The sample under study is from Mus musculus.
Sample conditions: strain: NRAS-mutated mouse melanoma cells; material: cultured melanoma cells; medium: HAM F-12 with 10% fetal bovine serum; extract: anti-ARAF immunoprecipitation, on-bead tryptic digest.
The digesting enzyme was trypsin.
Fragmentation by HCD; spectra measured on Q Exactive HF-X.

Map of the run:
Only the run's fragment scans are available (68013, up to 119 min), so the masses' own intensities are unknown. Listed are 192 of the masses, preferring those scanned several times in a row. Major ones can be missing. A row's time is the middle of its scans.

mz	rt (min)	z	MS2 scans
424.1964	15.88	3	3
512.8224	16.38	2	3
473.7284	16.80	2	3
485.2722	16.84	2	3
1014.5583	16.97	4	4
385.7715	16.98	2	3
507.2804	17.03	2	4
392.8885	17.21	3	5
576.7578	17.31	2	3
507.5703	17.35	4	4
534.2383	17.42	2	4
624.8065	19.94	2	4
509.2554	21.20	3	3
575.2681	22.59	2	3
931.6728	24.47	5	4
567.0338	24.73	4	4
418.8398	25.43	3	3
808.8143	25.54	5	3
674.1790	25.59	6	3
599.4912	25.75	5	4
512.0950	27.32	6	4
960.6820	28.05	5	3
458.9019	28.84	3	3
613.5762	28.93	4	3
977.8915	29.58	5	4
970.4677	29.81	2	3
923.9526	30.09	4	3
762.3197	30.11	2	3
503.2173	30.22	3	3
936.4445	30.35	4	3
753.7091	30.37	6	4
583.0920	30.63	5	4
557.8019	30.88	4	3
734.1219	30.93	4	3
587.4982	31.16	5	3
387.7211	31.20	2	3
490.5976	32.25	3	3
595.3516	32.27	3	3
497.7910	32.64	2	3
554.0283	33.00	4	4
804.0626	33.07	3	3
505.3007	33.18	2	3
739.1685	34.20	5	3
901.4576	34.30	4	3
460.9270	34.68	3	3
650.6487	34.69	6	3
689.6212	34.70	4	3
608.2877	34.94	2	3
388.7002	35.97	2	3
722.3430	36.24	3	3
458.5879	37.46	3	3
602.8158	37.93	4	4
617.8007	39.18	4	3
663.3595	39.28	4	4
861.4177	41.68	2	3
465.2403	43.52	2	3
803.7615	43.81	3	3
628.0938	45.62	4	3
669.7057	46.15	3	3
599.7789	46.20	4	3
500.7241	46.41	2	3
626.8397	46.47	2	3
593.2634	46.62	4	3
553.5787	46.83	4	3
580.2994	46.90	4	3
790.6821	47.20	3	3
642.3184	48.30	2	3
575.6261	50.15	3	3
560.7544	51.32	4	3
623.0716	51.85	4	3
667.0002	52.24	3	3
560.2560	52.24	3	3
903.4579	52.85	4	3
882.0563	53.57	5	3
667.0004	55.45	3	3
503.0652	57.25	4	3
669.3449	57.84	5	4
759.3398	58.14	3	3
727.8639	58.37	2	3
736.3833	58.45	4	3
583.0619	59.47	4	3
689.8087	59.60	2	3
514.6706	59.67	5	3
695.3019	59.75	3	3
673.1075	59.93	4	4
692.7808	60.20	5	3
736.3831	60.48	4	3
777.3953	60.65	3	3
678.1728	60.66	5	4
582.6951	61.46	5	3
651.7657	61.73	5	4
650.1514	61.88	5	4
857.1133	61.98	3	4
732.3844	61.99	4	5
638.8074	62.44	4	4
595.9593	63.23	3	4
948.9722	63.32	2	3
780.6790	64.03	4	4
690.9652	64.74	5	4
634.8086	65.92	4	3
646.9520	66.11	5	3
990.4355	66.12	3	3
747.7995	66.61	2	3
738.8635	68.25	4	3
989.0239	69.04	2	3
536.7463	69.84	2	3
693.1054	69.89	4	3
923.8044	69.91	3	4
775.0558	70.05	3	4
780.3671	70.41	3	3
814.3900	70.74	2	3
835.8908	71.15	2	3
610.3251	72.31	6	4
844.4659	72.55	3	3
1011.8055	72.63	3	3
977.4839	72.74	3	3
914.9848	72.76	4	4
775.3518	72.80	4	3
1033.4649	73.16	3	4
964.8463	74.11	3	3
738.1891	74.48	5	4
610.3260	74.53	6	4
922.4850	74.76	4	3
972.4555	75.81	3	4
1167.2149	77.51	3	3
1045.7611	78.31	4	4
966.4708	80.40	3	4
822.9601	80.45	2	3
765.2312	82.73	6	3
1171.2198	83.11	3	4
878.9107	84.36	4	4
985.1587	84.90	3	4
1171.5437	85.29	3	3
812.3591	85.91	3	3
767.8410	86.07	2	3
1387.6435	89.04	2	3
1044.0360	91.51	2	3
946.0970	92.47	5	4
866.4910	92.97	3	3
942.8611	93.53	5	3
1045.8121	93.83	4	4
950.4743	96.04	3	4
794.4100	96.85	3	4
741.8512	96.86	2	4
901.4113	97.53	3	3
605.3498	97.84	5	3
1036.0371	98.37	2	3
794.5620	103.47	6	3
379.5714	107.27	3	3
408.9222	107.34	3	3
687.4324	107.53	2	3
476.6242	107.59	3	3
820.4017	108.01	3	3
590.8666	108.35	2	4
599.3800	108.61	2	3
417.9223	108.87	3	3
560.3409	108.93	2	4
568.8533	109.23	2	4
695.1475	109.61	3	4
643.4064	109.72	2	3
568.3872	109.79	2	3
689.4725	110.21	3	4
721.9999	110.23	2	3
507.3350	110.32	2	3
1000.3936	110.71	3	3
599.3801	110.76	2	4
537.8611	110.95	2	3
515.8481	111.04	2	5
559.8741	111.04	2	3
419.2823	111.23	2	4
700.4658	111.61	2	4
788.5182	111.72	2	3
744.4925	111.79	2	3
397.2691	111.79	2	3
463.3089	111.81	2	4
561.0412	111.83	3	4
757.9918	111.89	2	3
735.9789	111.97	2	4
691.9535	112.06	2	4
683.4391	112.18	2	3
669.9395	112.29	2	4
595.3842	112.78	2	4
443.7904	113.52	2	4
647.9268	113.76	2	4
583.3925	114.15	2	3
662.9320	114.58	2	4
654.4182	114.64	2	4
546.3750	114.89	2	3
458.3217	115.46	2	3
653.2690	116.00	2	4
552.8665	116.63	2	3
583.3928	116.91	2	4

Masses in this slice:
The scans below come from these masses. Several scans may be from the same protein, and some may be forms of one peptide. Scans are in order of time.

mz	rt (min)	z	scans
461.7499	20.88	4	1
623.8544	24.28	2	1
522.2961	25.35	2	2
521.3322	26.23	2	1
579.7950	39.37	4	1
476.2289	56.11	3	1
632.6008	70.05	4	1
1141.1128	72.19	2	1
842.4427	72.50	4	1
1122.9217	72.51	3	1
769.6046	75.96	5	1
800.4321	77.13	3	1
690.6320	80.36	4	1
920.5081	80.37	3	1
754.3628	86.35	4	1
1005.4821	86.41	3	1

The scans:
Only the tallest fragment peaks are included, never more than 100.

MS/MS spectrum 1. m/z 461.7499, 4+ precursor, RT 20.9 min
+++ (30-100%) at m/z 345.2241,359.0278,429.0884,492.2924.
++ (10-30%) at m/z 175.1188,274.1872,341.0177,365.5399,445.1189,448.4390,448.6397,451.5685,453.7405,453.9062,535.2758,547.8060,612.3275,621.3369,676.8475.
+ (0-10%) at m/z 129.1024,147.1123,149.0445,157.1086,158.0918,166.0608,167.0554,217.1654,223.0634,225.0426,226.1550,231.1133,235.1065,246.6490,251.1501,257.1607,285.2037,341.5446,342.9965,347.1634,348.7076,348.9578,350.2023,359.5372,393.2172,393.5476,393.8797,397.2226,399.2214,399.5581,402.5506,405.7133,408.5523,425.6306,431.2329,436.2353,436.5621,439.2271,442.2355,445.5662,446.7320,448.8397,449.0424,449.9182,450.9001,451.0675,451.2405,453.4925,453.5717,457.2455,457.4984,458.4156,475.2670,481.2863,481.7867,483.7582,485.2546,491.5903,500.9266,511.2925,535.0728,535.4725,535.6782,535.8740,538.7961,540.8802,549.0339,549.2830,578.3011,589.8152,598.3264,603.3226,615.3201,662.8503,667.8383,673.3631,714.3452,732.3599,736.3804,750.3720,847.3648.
Peak assignments: 175.1188 (y1+ +R), 274.1872 (y2+ +V), 345.2241 (y3+ +A), 492.2924 (y4+ +F), 246.6490 (y4++), 621.3369 (y5+ +E), 750.3720 (y6+ +E), 285.2037 (b2+ +RK), 547.8060 (b9++), 365.5399 (b9+++), 612.3275 (b10++ +E), 408.5523 (b10+++), 676.8475 (b11++ +E), 451.5685 (b11+++), 157.1086 (y1-H2O+), 158.0918 (y1-NH3+), 257.1607 (y2-NH3+), 475.2670 (y4-NH3+), 603.3226 (y5-H2O+), 732.3599 (y6-H2O+), 481.2863 (b8-H2O++), 538.7961 (b9-H2O++), 667.8383 (b11-H2O++), 457.2455 (prec-H2O++++), 457.4984 (prec-H2O++++ isotope), 481.7867 (b8-H2O++ isotope)
Potential peptides: {"RKPERKPSDEEFAVR": "near certain"}
From: Rho guanine nucleotide exchange factor 7 (Arhgef7, Q9ES28)

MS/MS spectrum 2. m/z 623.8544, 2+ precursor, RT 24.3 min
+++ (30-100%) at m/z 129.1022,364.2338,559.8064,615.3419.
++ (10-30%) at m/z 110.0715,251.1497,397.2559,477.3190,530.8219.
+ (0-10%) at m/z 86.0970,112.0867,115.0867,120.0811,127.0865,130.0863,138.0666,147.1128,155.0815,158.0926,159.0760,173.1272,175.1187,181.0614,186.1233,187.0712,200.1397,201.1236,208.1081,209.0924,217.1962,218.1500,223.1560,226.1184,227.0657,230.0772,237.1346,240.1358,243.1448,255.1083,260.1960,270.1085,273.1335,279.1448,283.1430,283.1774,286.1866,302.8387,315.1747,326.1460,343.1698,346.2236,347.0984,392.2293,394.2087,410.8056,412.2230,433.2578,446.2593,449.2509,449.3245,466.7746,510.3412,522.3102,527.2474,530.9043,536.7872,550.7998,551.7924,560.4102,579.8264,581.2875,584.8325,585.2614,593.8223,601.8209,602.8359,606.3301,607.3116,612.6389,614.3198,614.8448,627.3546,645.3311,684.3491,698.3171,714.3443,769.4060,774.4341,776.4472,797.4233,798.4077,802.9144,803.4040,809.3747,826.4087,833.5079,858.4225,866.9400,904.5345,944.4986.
Peak assignments: 147.1128 (y1+ +K), 833.5079 (y7+), 904.5345 (y8+ +A), 530.8219 (y9++ +R), 187.0712 (b2+ +AD), 343.1698 (b3+ +R), 684.3491 (b7+), 797.4233 (b8+ +I), 944.4986 (b9+ +F), 550.7998 (b10++ +R), 129.1022 (y1-H2O+), 130.0863 (y1-NH3+), 286.1866 (y2-NH3+), 433.2578 (y3-NH3+), 522.3102 (y9-NH3++), 579.8264 (y10-NH3++), 326.1460 (b3-NH3+), 159.0760 (a2+), 315.1747 (a3+), 614.8448 (prec-H2O++), 615.3419 (prec-NH3++), 86.0970 (L/I immonium), 112.0867 (R-NH3 immonium), 120.0811 (F immonium)
Potential peptides: {"ADRAGNVIFRK": "near certain"}
From: Succinyl-CoA:3-ketoacid coenzyme A transferase 1, mitochondrial (Oxct1, Q9D0K2)

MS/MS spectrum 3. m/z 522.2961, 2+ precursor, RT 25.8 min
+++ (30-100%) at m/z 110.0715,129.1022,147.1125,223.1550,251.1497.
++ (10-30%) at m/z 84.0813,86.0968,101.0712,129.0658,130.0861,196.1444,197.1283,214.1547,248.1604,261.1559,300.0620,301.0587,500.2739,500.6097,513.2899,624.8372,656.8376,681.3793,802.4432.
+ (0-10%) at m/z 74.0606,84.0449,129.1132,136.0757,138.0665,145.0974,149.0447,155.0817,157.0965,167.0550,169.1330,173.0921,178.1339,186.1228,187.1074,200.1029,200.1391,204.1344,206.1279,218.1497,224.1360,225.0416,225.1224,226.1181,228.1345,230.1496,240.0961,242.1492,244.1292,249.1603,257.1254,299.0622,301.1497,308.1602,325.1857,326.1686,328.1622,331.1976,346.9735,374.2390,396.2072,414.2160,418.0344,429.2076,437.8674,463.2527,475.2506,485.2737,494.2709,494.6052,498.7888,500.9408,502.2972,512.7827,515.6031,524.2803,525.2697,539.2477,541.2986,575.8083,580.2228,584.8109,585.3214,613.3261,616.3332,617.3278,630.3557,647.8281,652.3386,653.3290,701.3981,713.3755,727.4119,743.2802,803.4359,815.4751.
Peak assignments: 147.1125 (y1+ +K), 261.1559 (y2+ +N), 374.2390 (y3+ +I), 502.2972 (y4+ +Q), 630.3557 (y5+ +Q), 701.3981 (y6+ +A), 802.4432 (y7+ +T), 242.1492 (b2+ +QI), 129.1022 (y1-H2O+), 130.0861 (y1-NH3+), 244.1292 (y2-NH3+), 485.2737 (y4-NH3+), 613.3261 (y5-NH3+), 224.1360 (b2-H2O+), 225.1224 (b2-NH3+), 325.1857 (b3-H2O+), 326.1686 (b3-NH3+), 524.2803 (b5-H2O+), 525.2697 (b5-NH3+), 652.3386 (b6-H2O+), 653.3290 (b6-NH3+), 101.0712 (a1+), 214.1547 (a2+), 513.2899 (prec-H2O++), 301.1497 (internal-TAQ), 328.1622 (internal-AQQ), 429.2076 (internal-TAQQ), 74.0606 (T immonium), 84.0449 (Q-NH3 immonium), 84.0813 (K-NH3 immonium), 86.0968 (L/I immonium)
Potential peptides: {"QITAQQINK": "near certain"}
From: Regulator of nonsense transcripts 1 (Upf1, Q9EPU0)

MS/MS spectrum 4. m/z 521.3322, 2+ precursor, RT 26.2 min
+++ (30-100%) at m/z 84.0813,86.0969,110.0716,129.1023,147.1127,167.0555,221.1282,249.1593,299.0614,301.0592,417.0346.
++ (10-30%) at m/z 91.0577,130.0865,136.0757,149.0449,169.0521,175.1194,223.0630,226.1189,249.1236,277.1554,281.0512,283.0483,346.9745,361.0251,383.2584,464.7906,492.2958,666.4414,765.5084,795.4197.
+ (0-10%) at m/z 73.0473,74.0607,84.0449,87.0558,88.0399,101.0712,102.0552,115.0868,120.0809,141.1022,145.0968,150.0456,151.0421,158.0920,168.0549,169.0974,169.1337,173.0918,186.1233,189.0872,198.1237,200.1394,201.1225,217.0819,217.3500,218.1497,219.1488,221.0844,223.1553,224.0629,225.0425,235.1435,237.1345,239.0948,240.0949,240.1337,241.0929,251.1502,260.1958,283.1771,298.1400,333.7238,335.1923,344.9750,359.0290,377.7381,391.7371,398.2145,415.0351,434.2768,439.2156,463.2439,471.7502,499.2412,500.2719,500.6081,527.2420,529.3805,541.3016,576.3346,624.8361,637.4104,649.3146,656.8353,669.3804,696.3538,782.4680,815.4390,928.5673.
Peak assignments: 147.1127 (y1+ +K), 260.1958 (y2+ +I), 529.3805 (y4+ +RL), 666.4414 (y5+ +H), 333.7238 (y5++), 765.5084 (y6+ +V), 383.2584 (y6++), 928.5673 (y7+ +Y), 464.7906 (y7++), 277.1554 (b2+ +IY), 669.3804 (b5+ +VHR), 335.1923 (b5++), 782.4680 (b6+ +L), 391.7371 (b6++), 129.1023 (y1-H2O+), 130.0865 (y1-NH3+), 249.1593 (a2+), 84.0813 (K-NH3 immonium), 86.0969 (L/I immonium), 110.0716 (H immonium), 136.0757 (Y immonium)
Potential peptides: {"IYVHRLIK": "near certain"}
From: Succinyl-CoA:3-ketoacid coenzyme A transferase 1, mitochondrial (Oxct1, Q9D0K2)

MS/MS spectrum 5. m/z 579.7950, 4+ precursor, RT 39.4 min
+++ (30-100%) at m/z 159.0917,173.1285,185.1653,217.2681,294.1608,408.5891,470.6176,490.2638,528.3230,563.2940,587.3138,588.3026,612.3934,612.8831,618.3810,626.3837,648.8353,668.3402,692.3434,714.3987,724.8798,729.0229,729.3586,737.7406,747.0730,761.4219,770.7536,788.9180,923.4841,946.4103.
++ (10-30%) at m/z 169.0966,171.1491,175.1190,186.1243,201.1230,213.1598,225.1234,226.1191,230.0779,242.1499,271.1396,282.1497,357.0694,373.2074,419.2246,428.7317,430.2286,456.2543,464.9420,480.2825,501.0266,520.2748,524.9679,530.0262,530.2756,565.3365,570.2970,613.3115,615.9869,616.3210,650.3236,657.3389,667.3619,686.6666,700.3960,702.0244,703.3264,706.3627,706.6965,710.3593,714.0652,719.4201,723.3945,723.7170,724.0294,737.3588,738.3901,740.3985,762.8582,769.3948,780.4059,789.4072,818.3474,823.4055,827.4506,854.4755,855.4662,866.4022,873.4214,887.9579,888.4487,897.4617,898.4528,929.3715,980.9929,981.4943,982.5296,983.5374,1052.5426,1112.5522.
Peak assignments: 373.2074 (y3+ +PEK), 430.2286 (y4+ +G), 588.3026 (y6+ +GT), 703.3264 (y7+ +D), 818.3474 (y8+ +D), 946.4103 (y9+ +Q), 887.9579 (y16++), 923.4841 (y17++ +A), 615.9869 (y17+++), 980.9929 (y18++ +D), 692.3434 (y19+++ +N), 242.1499 (b2+ +IQ), 724.0294 (b20+++), 570.2970 (y6-H2O+), 929.3715 (y9-NH3+), 225.1234 (b2-NH3+), 613.3115 (b11-NH3++), 616.3210 (y17+++ isotope), 981.4943 (y18++ isotope)
Potential peptides: {"IQNDAGVRIQFKQDDGTGPEK": "very likely"}
From: Far upstream element-binding protein 2 (Khsrp, Q3U0V1)

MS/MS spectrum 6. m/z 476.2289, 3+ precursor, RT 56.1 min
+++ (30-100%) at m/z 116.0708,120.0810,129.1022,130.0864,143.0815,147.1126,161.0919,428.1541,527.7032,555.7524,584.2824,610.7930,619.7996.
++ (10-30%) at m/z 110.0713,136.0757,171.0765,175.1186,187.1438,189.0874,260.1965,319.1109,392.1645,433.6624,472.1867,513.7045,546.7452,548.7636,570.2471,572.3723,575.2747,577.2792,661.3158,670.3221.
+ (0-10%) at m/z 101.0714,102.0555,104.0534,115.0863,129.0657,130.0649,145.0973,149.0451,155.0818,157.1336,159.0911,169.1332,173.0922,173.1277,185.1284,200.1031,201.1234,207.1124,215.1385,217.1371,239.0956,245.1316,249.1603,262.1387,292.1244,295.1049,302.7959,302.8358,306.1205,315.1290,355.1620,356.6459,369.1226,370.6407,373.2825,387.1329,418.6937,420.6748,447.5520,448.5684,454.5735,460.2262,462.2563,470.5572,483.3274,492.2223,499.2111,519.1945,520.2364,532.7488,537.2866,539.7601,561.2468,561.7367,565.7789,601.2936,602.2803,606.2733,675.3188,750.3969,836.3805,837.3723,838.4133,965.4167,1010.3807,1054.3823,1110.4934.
Peak assignments: 147.1126 (y1+ +K), 260.1965 (y2+ +L), 373.2825 (y3+ +I), 187.1438 (y3++), 572.3723 (y5+ +AQ), 492.2223 (y8++ +EE(ca)D), 548.7636 (y9++ +L), 584.2824 (y10++ +A), 619.7996 (y11++ +A), 670.3221 (y12++ +T), 189.0874 (b2+ +ST), 129.1022 (y1-H2O+), 130.0864 (y1-NH3+), 483.3274 (y4-H2O+), 836.3805 (y7-H2O+), 837.3723 (y7-NH3+), 418.6937 (y7-H2O++), 965.4167 (y8-H2O+), 539.7601 (y9-H2O++), 575.2747 (y10-H2O++), 610.7930 (y11-H2O++), 661.3158 (y12-H2O++), 171.0765 (b2-H2O+), 161.0919 (a2+), 470.5572 (prec-NH3+++), 315.1290 (internal-DAQ), 101.0714 (Q immonium), 102.0555 (E immonium)
Potential peptides: {"STAALEEDAQILK with a calcium ion in place of two protons (+37.947 Da) (unlocalised)": "very likely"}
From: Rho guanine nucleotide exchange factor 7 (Arhgef7, Q9ES28) (or a close relative)

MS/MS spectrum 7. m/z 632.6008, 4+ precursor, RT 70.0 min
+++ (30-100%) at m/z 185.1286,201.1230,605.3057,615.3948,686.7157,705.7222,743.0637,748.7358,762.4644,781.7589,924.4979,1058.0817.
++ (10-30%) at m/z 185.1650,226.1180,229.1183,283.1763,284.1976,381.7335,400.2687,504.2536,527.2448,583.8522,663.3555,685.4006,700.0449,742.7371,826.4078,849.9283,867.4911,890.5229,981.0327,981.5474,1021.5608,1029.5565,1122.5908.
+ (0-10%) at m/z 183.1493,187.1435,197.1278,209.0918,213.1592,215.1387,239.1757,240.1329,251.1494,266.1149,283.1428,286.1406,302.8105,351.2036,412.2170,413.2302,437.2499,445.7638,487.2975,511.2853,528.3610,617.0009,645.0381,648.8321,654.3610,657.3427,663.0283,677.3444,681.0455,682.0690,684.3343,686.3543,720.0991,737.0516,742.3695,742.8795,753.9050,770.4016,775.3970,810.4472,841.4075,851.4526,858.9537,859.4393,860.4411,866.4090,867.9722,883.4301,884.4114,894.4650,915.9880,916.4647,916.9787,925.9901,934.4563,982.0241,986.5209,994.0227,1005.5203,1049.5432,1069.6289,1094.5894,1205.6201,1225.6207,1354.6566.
Peak assignments: 400.2687 (y3+ +PRK), 528.3610 (y4+ +K), 615.3948 (y5+ +S), 762.4644 (y6+ +F), 381.7335 (y6++), 890.5229 (y7+ +Q), 445.7638 (y7++), 511.2853 (y8++ +M), 810.4472 (y13++), 867.4911 (y14++ +N), 924.4979 (y15++ +N), 981.0327 (y16++ +L), 654.3610 (y16+++), 1029.5565 (y17++ +P), 686.7157 (y17+++), 1058.0817 (y18++ +G), 705.7222 (y18+++), 1122.5908 (y19++ +E), 748.7358 (y19+++), 781.7589 (y20+++ +V), 185.1286 (b2+ +AL), 284.1976 (b3+ +V), 1021.5608 (b10+), 437.2499 (y7-NH3++), 858.9537 (y14-NH3++), 915.9880 (y15-NH3++), 185.1650 (internal-LV-CO), 201.1230 (internal-SL), 213.1592 (internal-LV), 229.1183 (internal-VE), 286.1406 (internal-VEG)
Potential peptides: {"ALVEGPLNNLRESLMQFSKPRK": "near certain"}
From: Regulator of nonsense transcripts 1 (Upf1, Q9EPU0)

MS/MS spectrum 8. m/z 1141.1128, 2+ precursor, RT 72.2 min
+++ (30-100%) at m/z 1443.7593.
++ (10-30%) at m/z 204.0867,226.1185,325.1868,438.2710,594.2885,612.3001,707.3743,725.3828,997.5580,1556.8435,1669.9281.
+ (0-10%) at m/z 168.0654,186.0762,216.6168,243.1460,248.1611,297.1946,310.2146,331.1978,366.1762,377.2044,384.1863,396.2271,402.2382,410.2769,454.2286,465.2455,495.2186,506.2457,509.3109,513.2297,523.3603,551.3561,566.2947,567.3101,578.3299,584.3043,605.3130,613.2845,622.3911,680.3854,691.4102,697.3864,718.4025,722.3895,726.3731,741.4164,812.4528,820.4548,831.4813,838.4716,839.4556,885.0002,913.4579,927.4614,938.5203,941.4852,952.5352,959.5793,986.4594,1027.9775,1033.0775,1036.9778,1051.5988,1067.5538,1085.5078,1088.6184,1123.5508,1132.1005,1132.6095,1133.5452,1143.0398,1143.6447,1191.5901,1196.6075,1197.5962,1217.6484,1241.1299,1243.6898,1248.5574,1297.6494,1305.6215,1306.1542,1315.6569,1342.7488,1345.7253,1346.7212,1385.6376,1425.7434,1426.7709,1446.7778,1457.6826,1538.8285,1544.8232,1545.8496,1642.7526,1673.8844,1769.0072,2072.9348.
Peak assignments: 248.1611 (y2+ +TK), 377.2044 (y3+ +E), 506.2457 (y4+ +E), 605.3130 (y5+ +V), 718.4025 (y6+ +I), 831.4813 (y7+ +I), 959.5793 (y8+ +K), 1088.6184 (y9+ +E), 1217.6484 (y10+ +E), 1346.7212 (y11+ +E), 1443.7593 (y12+ +P), 722.3895 (y12++), 1556.8435 (y13+ +L), 1669.9281 (y14+ +L), 1769.0072 (y15+ +V), 885.0002 (y15++), 997.5580 (y17++ +PQ), 1033.0775 (y18++ +A), 513.2297 (b5+), 612.3001 (b6+ +V), 725.3828 (b7+ +L), 838.4716 (b8+ +L), 1425.7434 (y12-H2O+), 1538.8285 (y13-H2O+), 495.2186 (b5-H2O+), 594.2885 (b6-H2O+), 707.3743 (b7-H2O+), 820.4548 (b8-H2O+), 1305.6215 (b12-NH3+), 584.3043 (a6+), 697.3864 (a7+), 1132.1005 (prec-H2O++), 1132.6095 (prec-NH3++), 226.1185 (internal-PQ), 325.1868 (internal-PQV), 384.1863 (internal-SAPQ), 396.2271 (internal-APQV), 438.2710 (internal-PQVL), 551.3561 (internal-PQVLL), 613.2845 (internal-PEEEK), 726.3731 (internal-PEEEKI)
Potential peptides: {"ESAPQVLLPEEEKIIVEETK": "near certain"}
From: Rho guanine nucleotide exchange factor 7 (Arhgef7, Q9ES28)

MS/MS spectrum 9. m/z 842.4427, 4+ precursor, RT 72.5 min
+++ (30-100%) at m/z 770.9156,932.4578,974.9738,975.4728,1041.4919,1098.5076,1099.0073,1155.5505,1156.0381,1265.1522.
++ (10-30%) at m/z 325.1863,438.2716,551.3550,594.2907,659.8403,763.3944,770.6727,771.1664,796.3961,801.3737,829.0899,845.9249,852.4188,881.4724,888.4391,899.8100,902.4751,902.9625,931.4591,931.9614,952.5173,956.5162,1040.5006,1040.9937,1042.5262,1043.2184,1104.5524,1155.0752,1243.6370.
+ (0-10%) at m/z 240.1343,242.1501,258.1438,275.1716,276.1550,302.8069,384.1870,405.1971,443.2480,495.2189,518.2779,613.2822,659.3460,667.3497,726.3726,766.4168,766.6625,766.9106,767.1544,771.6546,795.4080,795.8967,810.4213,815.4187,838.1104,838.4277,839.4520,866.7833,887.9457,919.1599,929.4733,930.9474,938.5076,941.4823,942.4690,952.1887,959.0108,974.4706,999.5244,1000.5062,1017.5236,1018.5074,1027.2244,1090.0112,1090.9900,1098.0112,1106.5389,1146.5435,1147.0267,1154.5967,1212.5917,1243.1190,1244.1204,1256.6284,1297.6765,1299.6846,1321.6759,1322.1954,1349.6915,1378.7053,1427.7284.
Peak assignments: 276.1550 (y2+ +EK), 405.1971 (y3+ +E), 518.2779 (y4+ +I), 1017.5236 (y9+), 1104.5524 (y10+ +S), 667.3497 (y12++ +TK), 796.3961 (y14++ +EE), 845.9249 (y15++ +V), 902.4751 (y16++ +I), 959.0108 (y17++ +I), 1265.1522 (y22++), 1321.6759 (y23++ +L), 881.4724 (y23+++), 919.1599 (y24+++ +L), 952.1887 (y25+++ +V), 1027.2244 (y27+++ +PQ), 258.1438 (y2-H2O+), 999.5244 (y9-H2O+), 1000.5062 (y9-NH3+), 1256.6284 (y22-NH3++), 495.2189 (b5-H2O+), 594.2907 (b6-H2O+), 952.5173 (y25+++ isotope)
Potential peptides: {"ESAPQVLLPEEEKIIVEETKSNGQTVIEEK": "near certain"}
From: Rho guanine nucleotide exchange factor 7 (Arhgef7, Q9ES28)

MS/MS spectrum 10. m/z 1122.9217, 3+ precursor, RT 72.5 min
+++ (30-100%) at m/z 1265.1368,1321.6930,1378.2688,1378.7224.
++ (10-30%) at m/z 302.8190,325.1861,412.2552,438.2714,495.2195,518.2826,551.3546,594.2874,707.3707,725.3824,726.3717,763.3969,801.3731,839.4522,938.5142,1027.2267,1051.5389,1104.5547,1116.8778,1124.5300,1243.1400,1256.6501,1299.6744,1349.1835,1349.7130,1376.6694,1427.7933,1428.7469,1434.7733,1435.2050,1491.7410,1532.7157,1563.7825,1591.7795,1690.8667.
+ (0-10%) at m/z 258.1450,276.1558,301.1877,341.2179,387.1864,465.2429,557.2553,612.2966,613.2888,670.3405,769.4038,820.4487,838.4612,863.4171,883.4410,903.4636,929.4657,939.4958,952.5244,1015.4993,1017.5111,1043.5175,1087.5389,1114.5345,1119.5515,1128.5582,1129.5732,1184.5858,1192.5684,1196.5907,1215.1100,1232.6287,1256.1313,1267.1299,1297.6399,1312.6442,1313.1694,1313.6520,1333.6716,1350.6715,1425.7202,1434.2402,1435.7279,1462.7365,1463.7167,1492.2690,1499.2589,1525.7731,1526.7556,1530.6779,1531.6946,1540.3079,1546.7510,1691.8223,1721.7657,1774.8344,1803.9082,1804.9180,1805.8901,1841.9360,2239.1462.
Same neutral mass as scan 9, in a different charge state and at about the same time. Shared peaks include scan 9's y2+, y4+, y9+, y10+, y22++ and y23++.
Peak assignments: 276.1558 (y2+ +EK), 518.2826 (y4+ +IE), 903.4636 (y8+), 1017.5111 (y9+ +N), 1104.5547 (y10+ +S), 1232.6287 (y11+ +K), 1333.6716 (y12+ +T), 1462.7365 (y13+ +E), 1591.7795 (y14+ +E), 1690.8667 (y15+ +V), 1803.9082 (y16+ +I), 1265.1368 (y22++), 1321.6930 (y23++ +L), 1427.7933 (y25++ +VL), 1540.3079 (y27++ +PQ), 612.2966 (b6+), 725.3824 (b7+ +L), 838.4612 (b8+ +L), 258.1450 (y2-H2O+), 387.1864 (y3-H2O+), 1087.5389 (y10-NH3+), 1256.1313 (y22-H2O++), 1256.6501 (y22-NH3++), 1313.1694 (y23-NH3++), 495.2195 (b5-H2O+), 594.2874 (b6-H2O+), 707.3707 (b7-H2O+), 820.4487 (b8-H2O+), 325.1861 (internal-PQV), 341.2179 (internal-QVL), 438.2714 (internal-PQVL), 551.3546 (internal-PQVLL), 1804.9180 (y16+ isotope)
Potential peptides: {"ESAPQVLLPEEEKIIVEETKSNGQTVIEEK": "near certain"}
From: Rho guanine nucleotide exchange factor 7 (Arhgef7, Q9ES28)

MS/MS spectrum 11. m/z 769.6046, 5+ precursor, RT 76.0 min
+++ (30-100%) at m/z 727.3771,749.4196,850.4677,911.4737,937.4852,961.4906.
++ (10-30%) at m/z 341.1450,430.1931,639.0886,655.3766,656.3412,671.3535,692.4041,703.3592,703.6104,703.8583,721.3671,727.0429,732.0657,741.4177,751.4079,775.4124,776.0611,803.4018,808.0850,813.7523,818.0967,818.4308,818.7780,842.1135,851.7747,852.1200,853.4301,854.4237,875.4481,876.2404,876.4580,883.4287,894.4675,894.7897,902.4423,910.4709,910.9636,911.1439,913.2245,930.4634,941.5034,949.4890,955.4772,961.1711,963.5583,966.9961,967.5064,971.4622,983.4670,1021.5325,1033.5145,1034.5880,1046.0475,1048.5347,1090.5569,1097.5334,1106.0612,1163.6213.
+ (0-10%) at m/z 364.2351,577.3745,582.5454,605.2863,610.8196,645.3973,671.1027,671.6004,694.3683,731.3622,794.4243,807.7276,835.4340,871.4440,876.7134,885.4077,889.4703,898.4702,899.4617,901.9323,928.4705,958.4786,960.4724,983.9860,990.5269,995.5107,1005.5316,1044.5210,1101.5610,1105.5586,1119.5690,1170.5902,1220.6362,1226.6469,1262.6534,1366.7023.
Peak assignments: 577.3745 (y5+), 692.4041 (y6+ +D), 749.4196 (y7+ +G), 850.4677 (y8+ +T), 963.5583 (y9+ +I), 1034.5880 (y10+ +A), 1163.6213 (y11+ +E), 430.1931 (b5+), 1021.5325 (b19++), 727.0429 (b20+++ +H), 776.0611 (b21+++ +F), 813.7523 (b22+++ +I), 894.4675 (b24+++ +LE), 937.4852 (b25+++ +E), 961.1711 (b26+++ +A), 694.3683 (y13-H2O++), 751.4079 (y14-NH3++), 341.1450 (b4-H2O+), 727.3771 (b20+++ isotope)
Potential peptides: {"DGSVAIASKPREVREFNGQHFILEEAITGDFALVK": "very likely"}
From: Succinyl-CoA:3-ketoacid coenzyme A transferase 1, mitochondrial (Oxct1, Q9D0K2)

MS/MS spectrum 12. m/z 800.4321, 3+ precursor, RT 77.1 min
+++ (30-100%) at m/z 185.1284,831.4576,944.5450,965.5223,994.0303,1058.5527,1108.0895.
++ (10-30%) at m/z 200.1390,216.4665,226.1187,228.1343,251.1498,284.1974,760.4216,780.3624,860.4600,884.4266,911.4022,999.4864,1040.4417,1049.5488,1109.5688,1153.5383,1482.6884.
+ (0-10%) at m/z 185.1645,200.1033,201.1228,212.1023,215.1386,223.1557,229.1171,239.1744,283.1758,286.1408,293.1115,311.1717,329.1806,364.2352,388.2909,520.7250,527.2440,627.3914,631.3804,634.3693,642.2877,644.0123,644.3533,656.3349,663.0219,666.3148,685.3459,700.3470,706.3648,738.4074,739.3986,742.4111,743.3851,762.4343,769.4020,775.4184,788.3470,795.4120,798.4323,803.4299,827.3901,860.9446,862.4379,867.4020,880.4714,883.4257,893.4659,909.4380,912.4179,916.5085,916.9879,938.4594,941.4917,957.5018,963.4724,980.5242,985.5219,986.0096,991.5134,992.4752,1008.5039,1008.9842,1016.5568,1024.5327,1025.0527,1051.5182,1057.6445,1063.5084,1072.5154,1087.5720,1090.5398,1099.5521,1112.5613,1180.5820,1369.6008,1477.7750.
Compared with scan 7, this peptide measures about 128.10 Da lighter. Shared peaks include scan 7's b2+ and b3+. Shifted by that mass, divided by the ion's charge: that scan's y6+ to 634.3693 (y5+ here), y7+ to 762.4343 (y6+ here), y14++ to 803.4299 (y13++ here), y15++ to 860.4600 (y14++ here), y16++ to 916.9879 (y15++ here).
Peak assignments: 634.3693 (y5+), 762.4343 (y6+ +Q), 893.4659 (y7+ +M), 803.4299 (y13++), 860.4600 (y14++ +N), 916.9879 (y15++ +L), 965.5223 (y16++ +P), 994.0303 (y17++ +G), 1058.5527 (y18++ +E), 1108.0895 (y19++ +V), 185.1284 (b2+ +AL), 284.1974 (b3+ +V), 985.5219 (y17-NH3++), 1049.5488 (y18-H2O++), 991.5134 (b18-H2O++), 286.1408 (internal-VEG)
Potential peptides: {"ALVEGPLNNLRESLMQFSKPR": "near certain"}
From: Regulator of nonsense transcripts 1 (Upf1, Q9EPU0)

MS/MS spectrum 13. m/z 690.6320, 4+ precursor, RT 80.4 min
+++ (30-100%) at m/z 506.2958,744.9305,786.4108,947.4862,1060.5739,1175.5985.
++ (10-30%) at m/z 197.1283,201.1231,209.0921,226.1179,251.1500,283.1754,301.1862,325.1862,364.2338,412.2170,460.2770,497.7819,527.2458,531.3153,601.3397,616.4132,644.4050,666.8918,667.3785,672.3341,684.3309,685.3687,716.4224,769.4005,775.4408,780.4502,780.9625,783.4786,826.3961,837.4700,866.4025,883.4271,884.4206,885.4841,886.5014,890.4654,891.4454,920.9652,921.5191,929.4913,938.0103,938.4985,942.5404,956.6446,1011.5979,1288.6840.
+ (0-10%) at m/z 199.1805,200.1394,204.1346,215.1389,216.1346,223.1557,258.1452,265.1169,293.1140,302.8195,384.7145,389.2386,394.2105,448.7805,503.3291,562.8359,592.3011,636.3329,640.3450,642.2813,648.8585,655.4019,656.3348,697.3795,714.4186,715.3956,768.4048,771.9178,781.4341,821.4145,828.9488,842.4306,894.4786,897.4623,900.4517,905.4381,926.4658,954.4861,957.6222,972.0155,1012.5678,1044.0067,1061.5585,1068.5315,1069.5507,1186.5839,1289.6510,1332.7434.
Peak assignments: 503.3291 (y4+), 616.4132 (y5+ +L), 666.8918 (y12++), 716.4224 (y13++ +V), 744.9305 (y14++ +G), 780.4502 (y15++ +A), 837.4700 (y16++ +N), 938.0103 (y18++ +SN), 258.1452 (b3+ +TGV), 715.3956 (b7+), 636.3329 (b13++), 216.1346 (y2-H2O+), 828.9488 (y16-NH3++), 885.4841 (y17-H2O++), 929.4913 (y18-NH3++), 697.3795 (b7-H2O+), 769.4005 (b8-NH3+), 384.7145 (b8-H2O++), 1069.5507 (b11-NH3+), 592.3011 (b12-NH3++), 656.3348 (b14-NH3++)
Potential peptides: {"TGVKDLTAVSNNAGVDNFGLGLLLRSK": "very likely"}
From: Succinyl-CoA:3-ketoacid coenzyme A transferase 1, mitochondrial (Oxct1, Q9D0K2)
Looks chimeric with: KTKTPVQLDLGDMLAALEK/3 at m/z 691.05, with 389.2386 (y3+), 460.2770 (y4+), 531.3153 (y5+), 775.4408 (y7+), 890.4654 (y8+), 947.4862 (y9+), 1060.5739 (y10+), 1175.5985 (y11+), 1288.6840 (y12+)

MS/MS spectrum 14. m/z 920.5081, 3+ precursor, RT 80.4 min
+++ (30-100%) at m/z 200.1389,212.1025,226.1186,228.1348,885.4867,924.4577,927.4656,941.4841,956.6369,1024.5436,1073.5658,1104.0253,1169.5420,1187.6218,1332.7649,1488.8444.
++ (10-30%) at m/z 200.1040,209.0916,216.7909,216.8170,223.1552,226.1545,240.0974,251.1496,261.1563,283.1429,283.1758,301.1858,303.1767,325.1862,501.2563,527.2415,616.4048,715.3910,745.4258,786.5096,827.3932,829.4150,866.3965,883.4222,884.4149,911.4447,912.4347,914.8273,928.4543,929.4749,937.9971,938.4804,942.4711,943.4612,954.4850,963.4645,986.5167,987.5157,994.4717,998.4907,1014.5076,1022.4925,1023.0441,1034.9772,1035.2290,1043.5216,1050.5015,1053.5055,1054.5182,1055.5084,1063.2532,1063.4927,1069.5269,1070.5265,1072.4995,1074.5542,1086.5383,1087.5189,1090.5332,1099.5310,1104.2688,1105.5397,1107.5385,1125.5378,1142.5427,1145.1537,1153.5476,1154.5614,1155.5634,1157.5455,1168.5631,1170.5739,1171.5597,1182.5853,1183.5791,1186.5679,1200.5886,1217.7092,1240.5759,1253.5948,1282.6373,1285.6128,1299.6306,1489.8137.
Same neutral mass as scan 13, in a different charge state and at about the same time. Shared peaks include scan 13's b7+, y5+ and y18++.
Peak assignments: 616.4048 (y5+), 786.5096 (y7+ +GL), 956.6369 (y9+ +GL), 1217.7092 (y11+ +NF), 1332.7649 (y12+ +D), 1488.8444 (y14+ +GV), 937.9971 (y18++), 1023.0441 (y20++ +AV), 1073.5658 (y21++ +T), 1187.6218 (y23++ +DL), 501.2563 (b5+), 715.3910 (b7+ +LT), 885.4867 (b9+ +AV), 1200.5886 (b12+ +SNN), 987.5157 (b20++), 929.4749 (y18-NH3++), 1069.5269 (b11-NH3+), 1182.5853 (b12-H2O+), 1183.5791 (b12-NH3+), 914.8273 (prec-NH3+++), 1070.5265 (b11-NH3+ isotope)
Potential peptides: {"TGVKDLTAVSNNAGVDNFGLGLLLRSK": "very likely"}
From: Succinyl-CoA:3-ketoacid coenzyme A transferase 1, mitochondrial (Oxct1, Q9D0K2)

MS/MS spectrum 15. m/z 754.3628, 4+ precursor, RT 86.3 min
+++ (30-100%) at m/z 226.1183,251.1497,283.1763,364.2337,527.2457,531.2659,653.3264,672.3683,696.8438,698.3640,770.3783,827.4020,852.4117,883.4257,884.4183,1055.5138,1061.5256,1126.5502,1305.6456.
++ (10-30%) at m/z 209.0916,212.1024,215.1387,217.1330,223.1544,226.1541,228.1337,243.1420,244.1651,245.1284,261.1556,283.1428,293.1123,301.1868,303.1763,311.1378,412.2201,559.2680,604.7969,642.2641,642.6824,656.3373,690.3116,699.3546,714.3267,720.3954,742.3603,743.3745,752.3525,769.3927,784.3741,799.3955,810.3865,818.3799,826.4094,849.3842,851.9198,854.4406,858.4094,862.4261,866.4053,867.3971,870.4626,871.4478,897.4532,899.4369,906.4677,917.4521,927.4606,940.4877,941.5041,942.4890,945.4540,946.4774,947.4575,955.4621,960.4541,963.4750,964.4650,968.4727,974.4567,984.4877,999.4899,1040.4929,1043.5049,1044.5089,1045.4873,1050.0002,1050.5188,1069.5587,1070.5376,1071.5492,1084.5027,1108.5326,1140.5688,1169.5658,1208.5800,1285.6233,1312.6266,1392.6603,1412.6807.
Peak assignments: 244.1651 (y2+ +PK), 720.3954 (y6+), 964.4650 (y8+ +ED), 1061.5256 (y9+ +P), 531.2659 (y9++), 1208.5800 (y10+ +F), 604.7969 (y10++), 1305.6456 (y11+ +P), 653.3264 (y11++), 1392.6603 (y12+ +S), 696.8438 (y12++), 770.3783 (y13++ +F), 251.1497 (b2+ +IH), 364.2337 (b3+ +I), 698.3640 (b6+ +GNY), 827.4020 (b7+ +E), 940.4877 (b8+ +I), 1055.5138 (b9+ +D), 1126.5502 (b10+ +A), 1312.6266 (b11+ +W), 226.1541 (y2-H2O+), 947.4575 (y8-NH3+), 1043.5049 (y9-H2O+), 1044.5089 (y9-NH3+), 810.3865 (b7-NH3+), 1108.5326 (b10-H2O+), 223.1544 (a2+), 217.1330 (internal-PF-CO), 226.1183 (internal-QP), 245.1284 (internal-PF), 283.1428 (internal-YF-CO), 293.1123 (internal-YE), 311.1378 (internal-YF), 690.3116 (internal-PEDYGK)
Potential peptides: {"IHIGNYEIDAWYFSPFPEDYGKQPK": "near certain"}
From: Histone acetyltransferase KAT8 (Kat8, Q9D1P2)

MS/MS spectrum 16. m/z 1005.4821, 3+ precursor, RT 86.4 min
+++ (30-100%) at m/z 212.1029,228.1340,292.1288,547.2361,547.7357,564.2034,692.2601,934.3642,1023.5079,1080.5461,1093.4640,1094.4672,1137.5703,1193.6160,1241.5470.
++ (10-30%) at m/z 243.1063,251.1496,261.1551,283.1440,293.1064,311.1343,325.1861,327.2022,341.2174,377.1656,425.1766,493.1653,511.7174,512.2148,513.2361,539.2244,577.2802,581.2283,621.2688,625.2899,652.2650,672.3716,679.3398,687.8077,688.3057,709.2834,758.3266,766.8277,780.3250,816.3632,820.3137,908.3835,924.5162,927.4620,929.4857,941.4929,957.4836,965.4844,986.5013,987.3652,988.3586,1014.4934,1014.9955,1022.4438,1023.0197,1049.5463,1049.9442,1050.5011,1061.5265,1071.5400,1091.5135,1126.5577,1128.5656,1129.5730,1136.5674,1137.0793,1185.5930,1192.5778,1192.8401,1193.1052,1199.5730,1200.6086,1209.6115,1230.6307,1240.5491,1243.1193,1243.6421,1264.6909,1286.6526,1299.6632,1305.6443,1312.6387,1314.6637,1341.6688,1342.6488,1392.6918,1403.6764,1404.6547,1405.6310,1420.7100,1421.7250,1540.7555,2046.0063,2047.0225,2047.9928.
The same neutral mass as scan 15, in a different charge state and at about the same time. The peaks in common include scan 15's b2+, b10+, b11+, y9+ and y11+.
Peak assignments: 1061.5265 (y9+), 1305.6443 (y11+ +PF), 1392.6918 (y12+ +S), 251.1496 (b2+ +IH), 1126.5577 (b10+), 1312.6387 (b11+ +W)
Potential peptides: {"IHIGNYEIDAWYFSPFPEDYGKQPK": "very likely"}
From: Histone acetyltransferase KAT8 (Kat8, Q9D1P2)

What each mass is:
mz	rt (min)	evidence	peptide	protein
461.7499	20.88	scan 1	RKPERKPSDEEFAVR	Arhgef7
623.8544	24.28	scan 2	ADRAGNVIFRK	Oxct1
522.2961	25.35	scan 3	QITAQQINK	Upf1
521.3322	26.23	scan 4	IYVHRLIK	Oxct1
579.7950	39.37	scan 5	IQNDAGVRIQFKQDDGTGPEK	Khsrp
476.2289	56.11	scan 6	STAALEEDAQILK with a calcium ion in place of two protons (+37.947 Da); the site is not settled	Arhgef7 (or a close relative)
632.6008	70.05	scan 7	ALVEGPLNNLRESLMQFSKPRK	Upf1
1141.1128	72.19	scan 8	ESAPQVLLPEEEKIIVEETK	Arhgef7
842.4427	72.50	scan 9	ESAPQVLLPEEEKIIVEETKSNGQTVIEEK	Arhgef7
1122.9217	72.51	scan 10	ESAPQVLLPEEEKIIVEETKSNGQTVIEEK	Arhgef7
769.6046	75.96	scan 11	DGSVAIASKPREVREFNGQHFILEEAITGDFALVK	Oxct1
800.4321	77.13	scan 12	ALVEGPLNNLRESLMQFSKPR	Upf1
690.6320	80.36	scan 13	TGVKDLTAVSNNAGVDNFGLGLLLRSK	Oxct1
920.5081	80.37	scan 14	TGVKDLTAVSNNAGVDNFGLGLLLRSK	Oxct1
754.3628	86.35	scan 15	IHIGNYEIDAWYFSPFPEDYGKQPK	Kat8
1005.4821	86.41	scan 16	IHIGNYEIDAWYFSPFPEDYGKQPK	Kat8

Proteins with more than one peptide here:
- Scans 1, 6, 8, 9 and 10: 4 peptides of Rho guanine nucleotide exchange factor 7 (Arhgef7, Q9ES28). These scans cover residues 666-680, 682-694 and 775-804 of its 862 residues. 1 of the peptides could also come from a close relative.
- Scans 2, 4, 11, 13 and 14: 4 peptides of Succinyl-CoA:3-ketoacid coenzyme A transferase 1, mitochondrial (Oxct1, Q9D0K2). These scans cover residues 80-106, 177-211, 215-225 and 264-271 of its 520 residues.
- Scans 3, 7 and 12: 3 peptides of Regulator of nonsense transcripts 1 (Upf1, Q9EPU0). These scans cover residues 251-259 and 903-924 of its 1124 residues.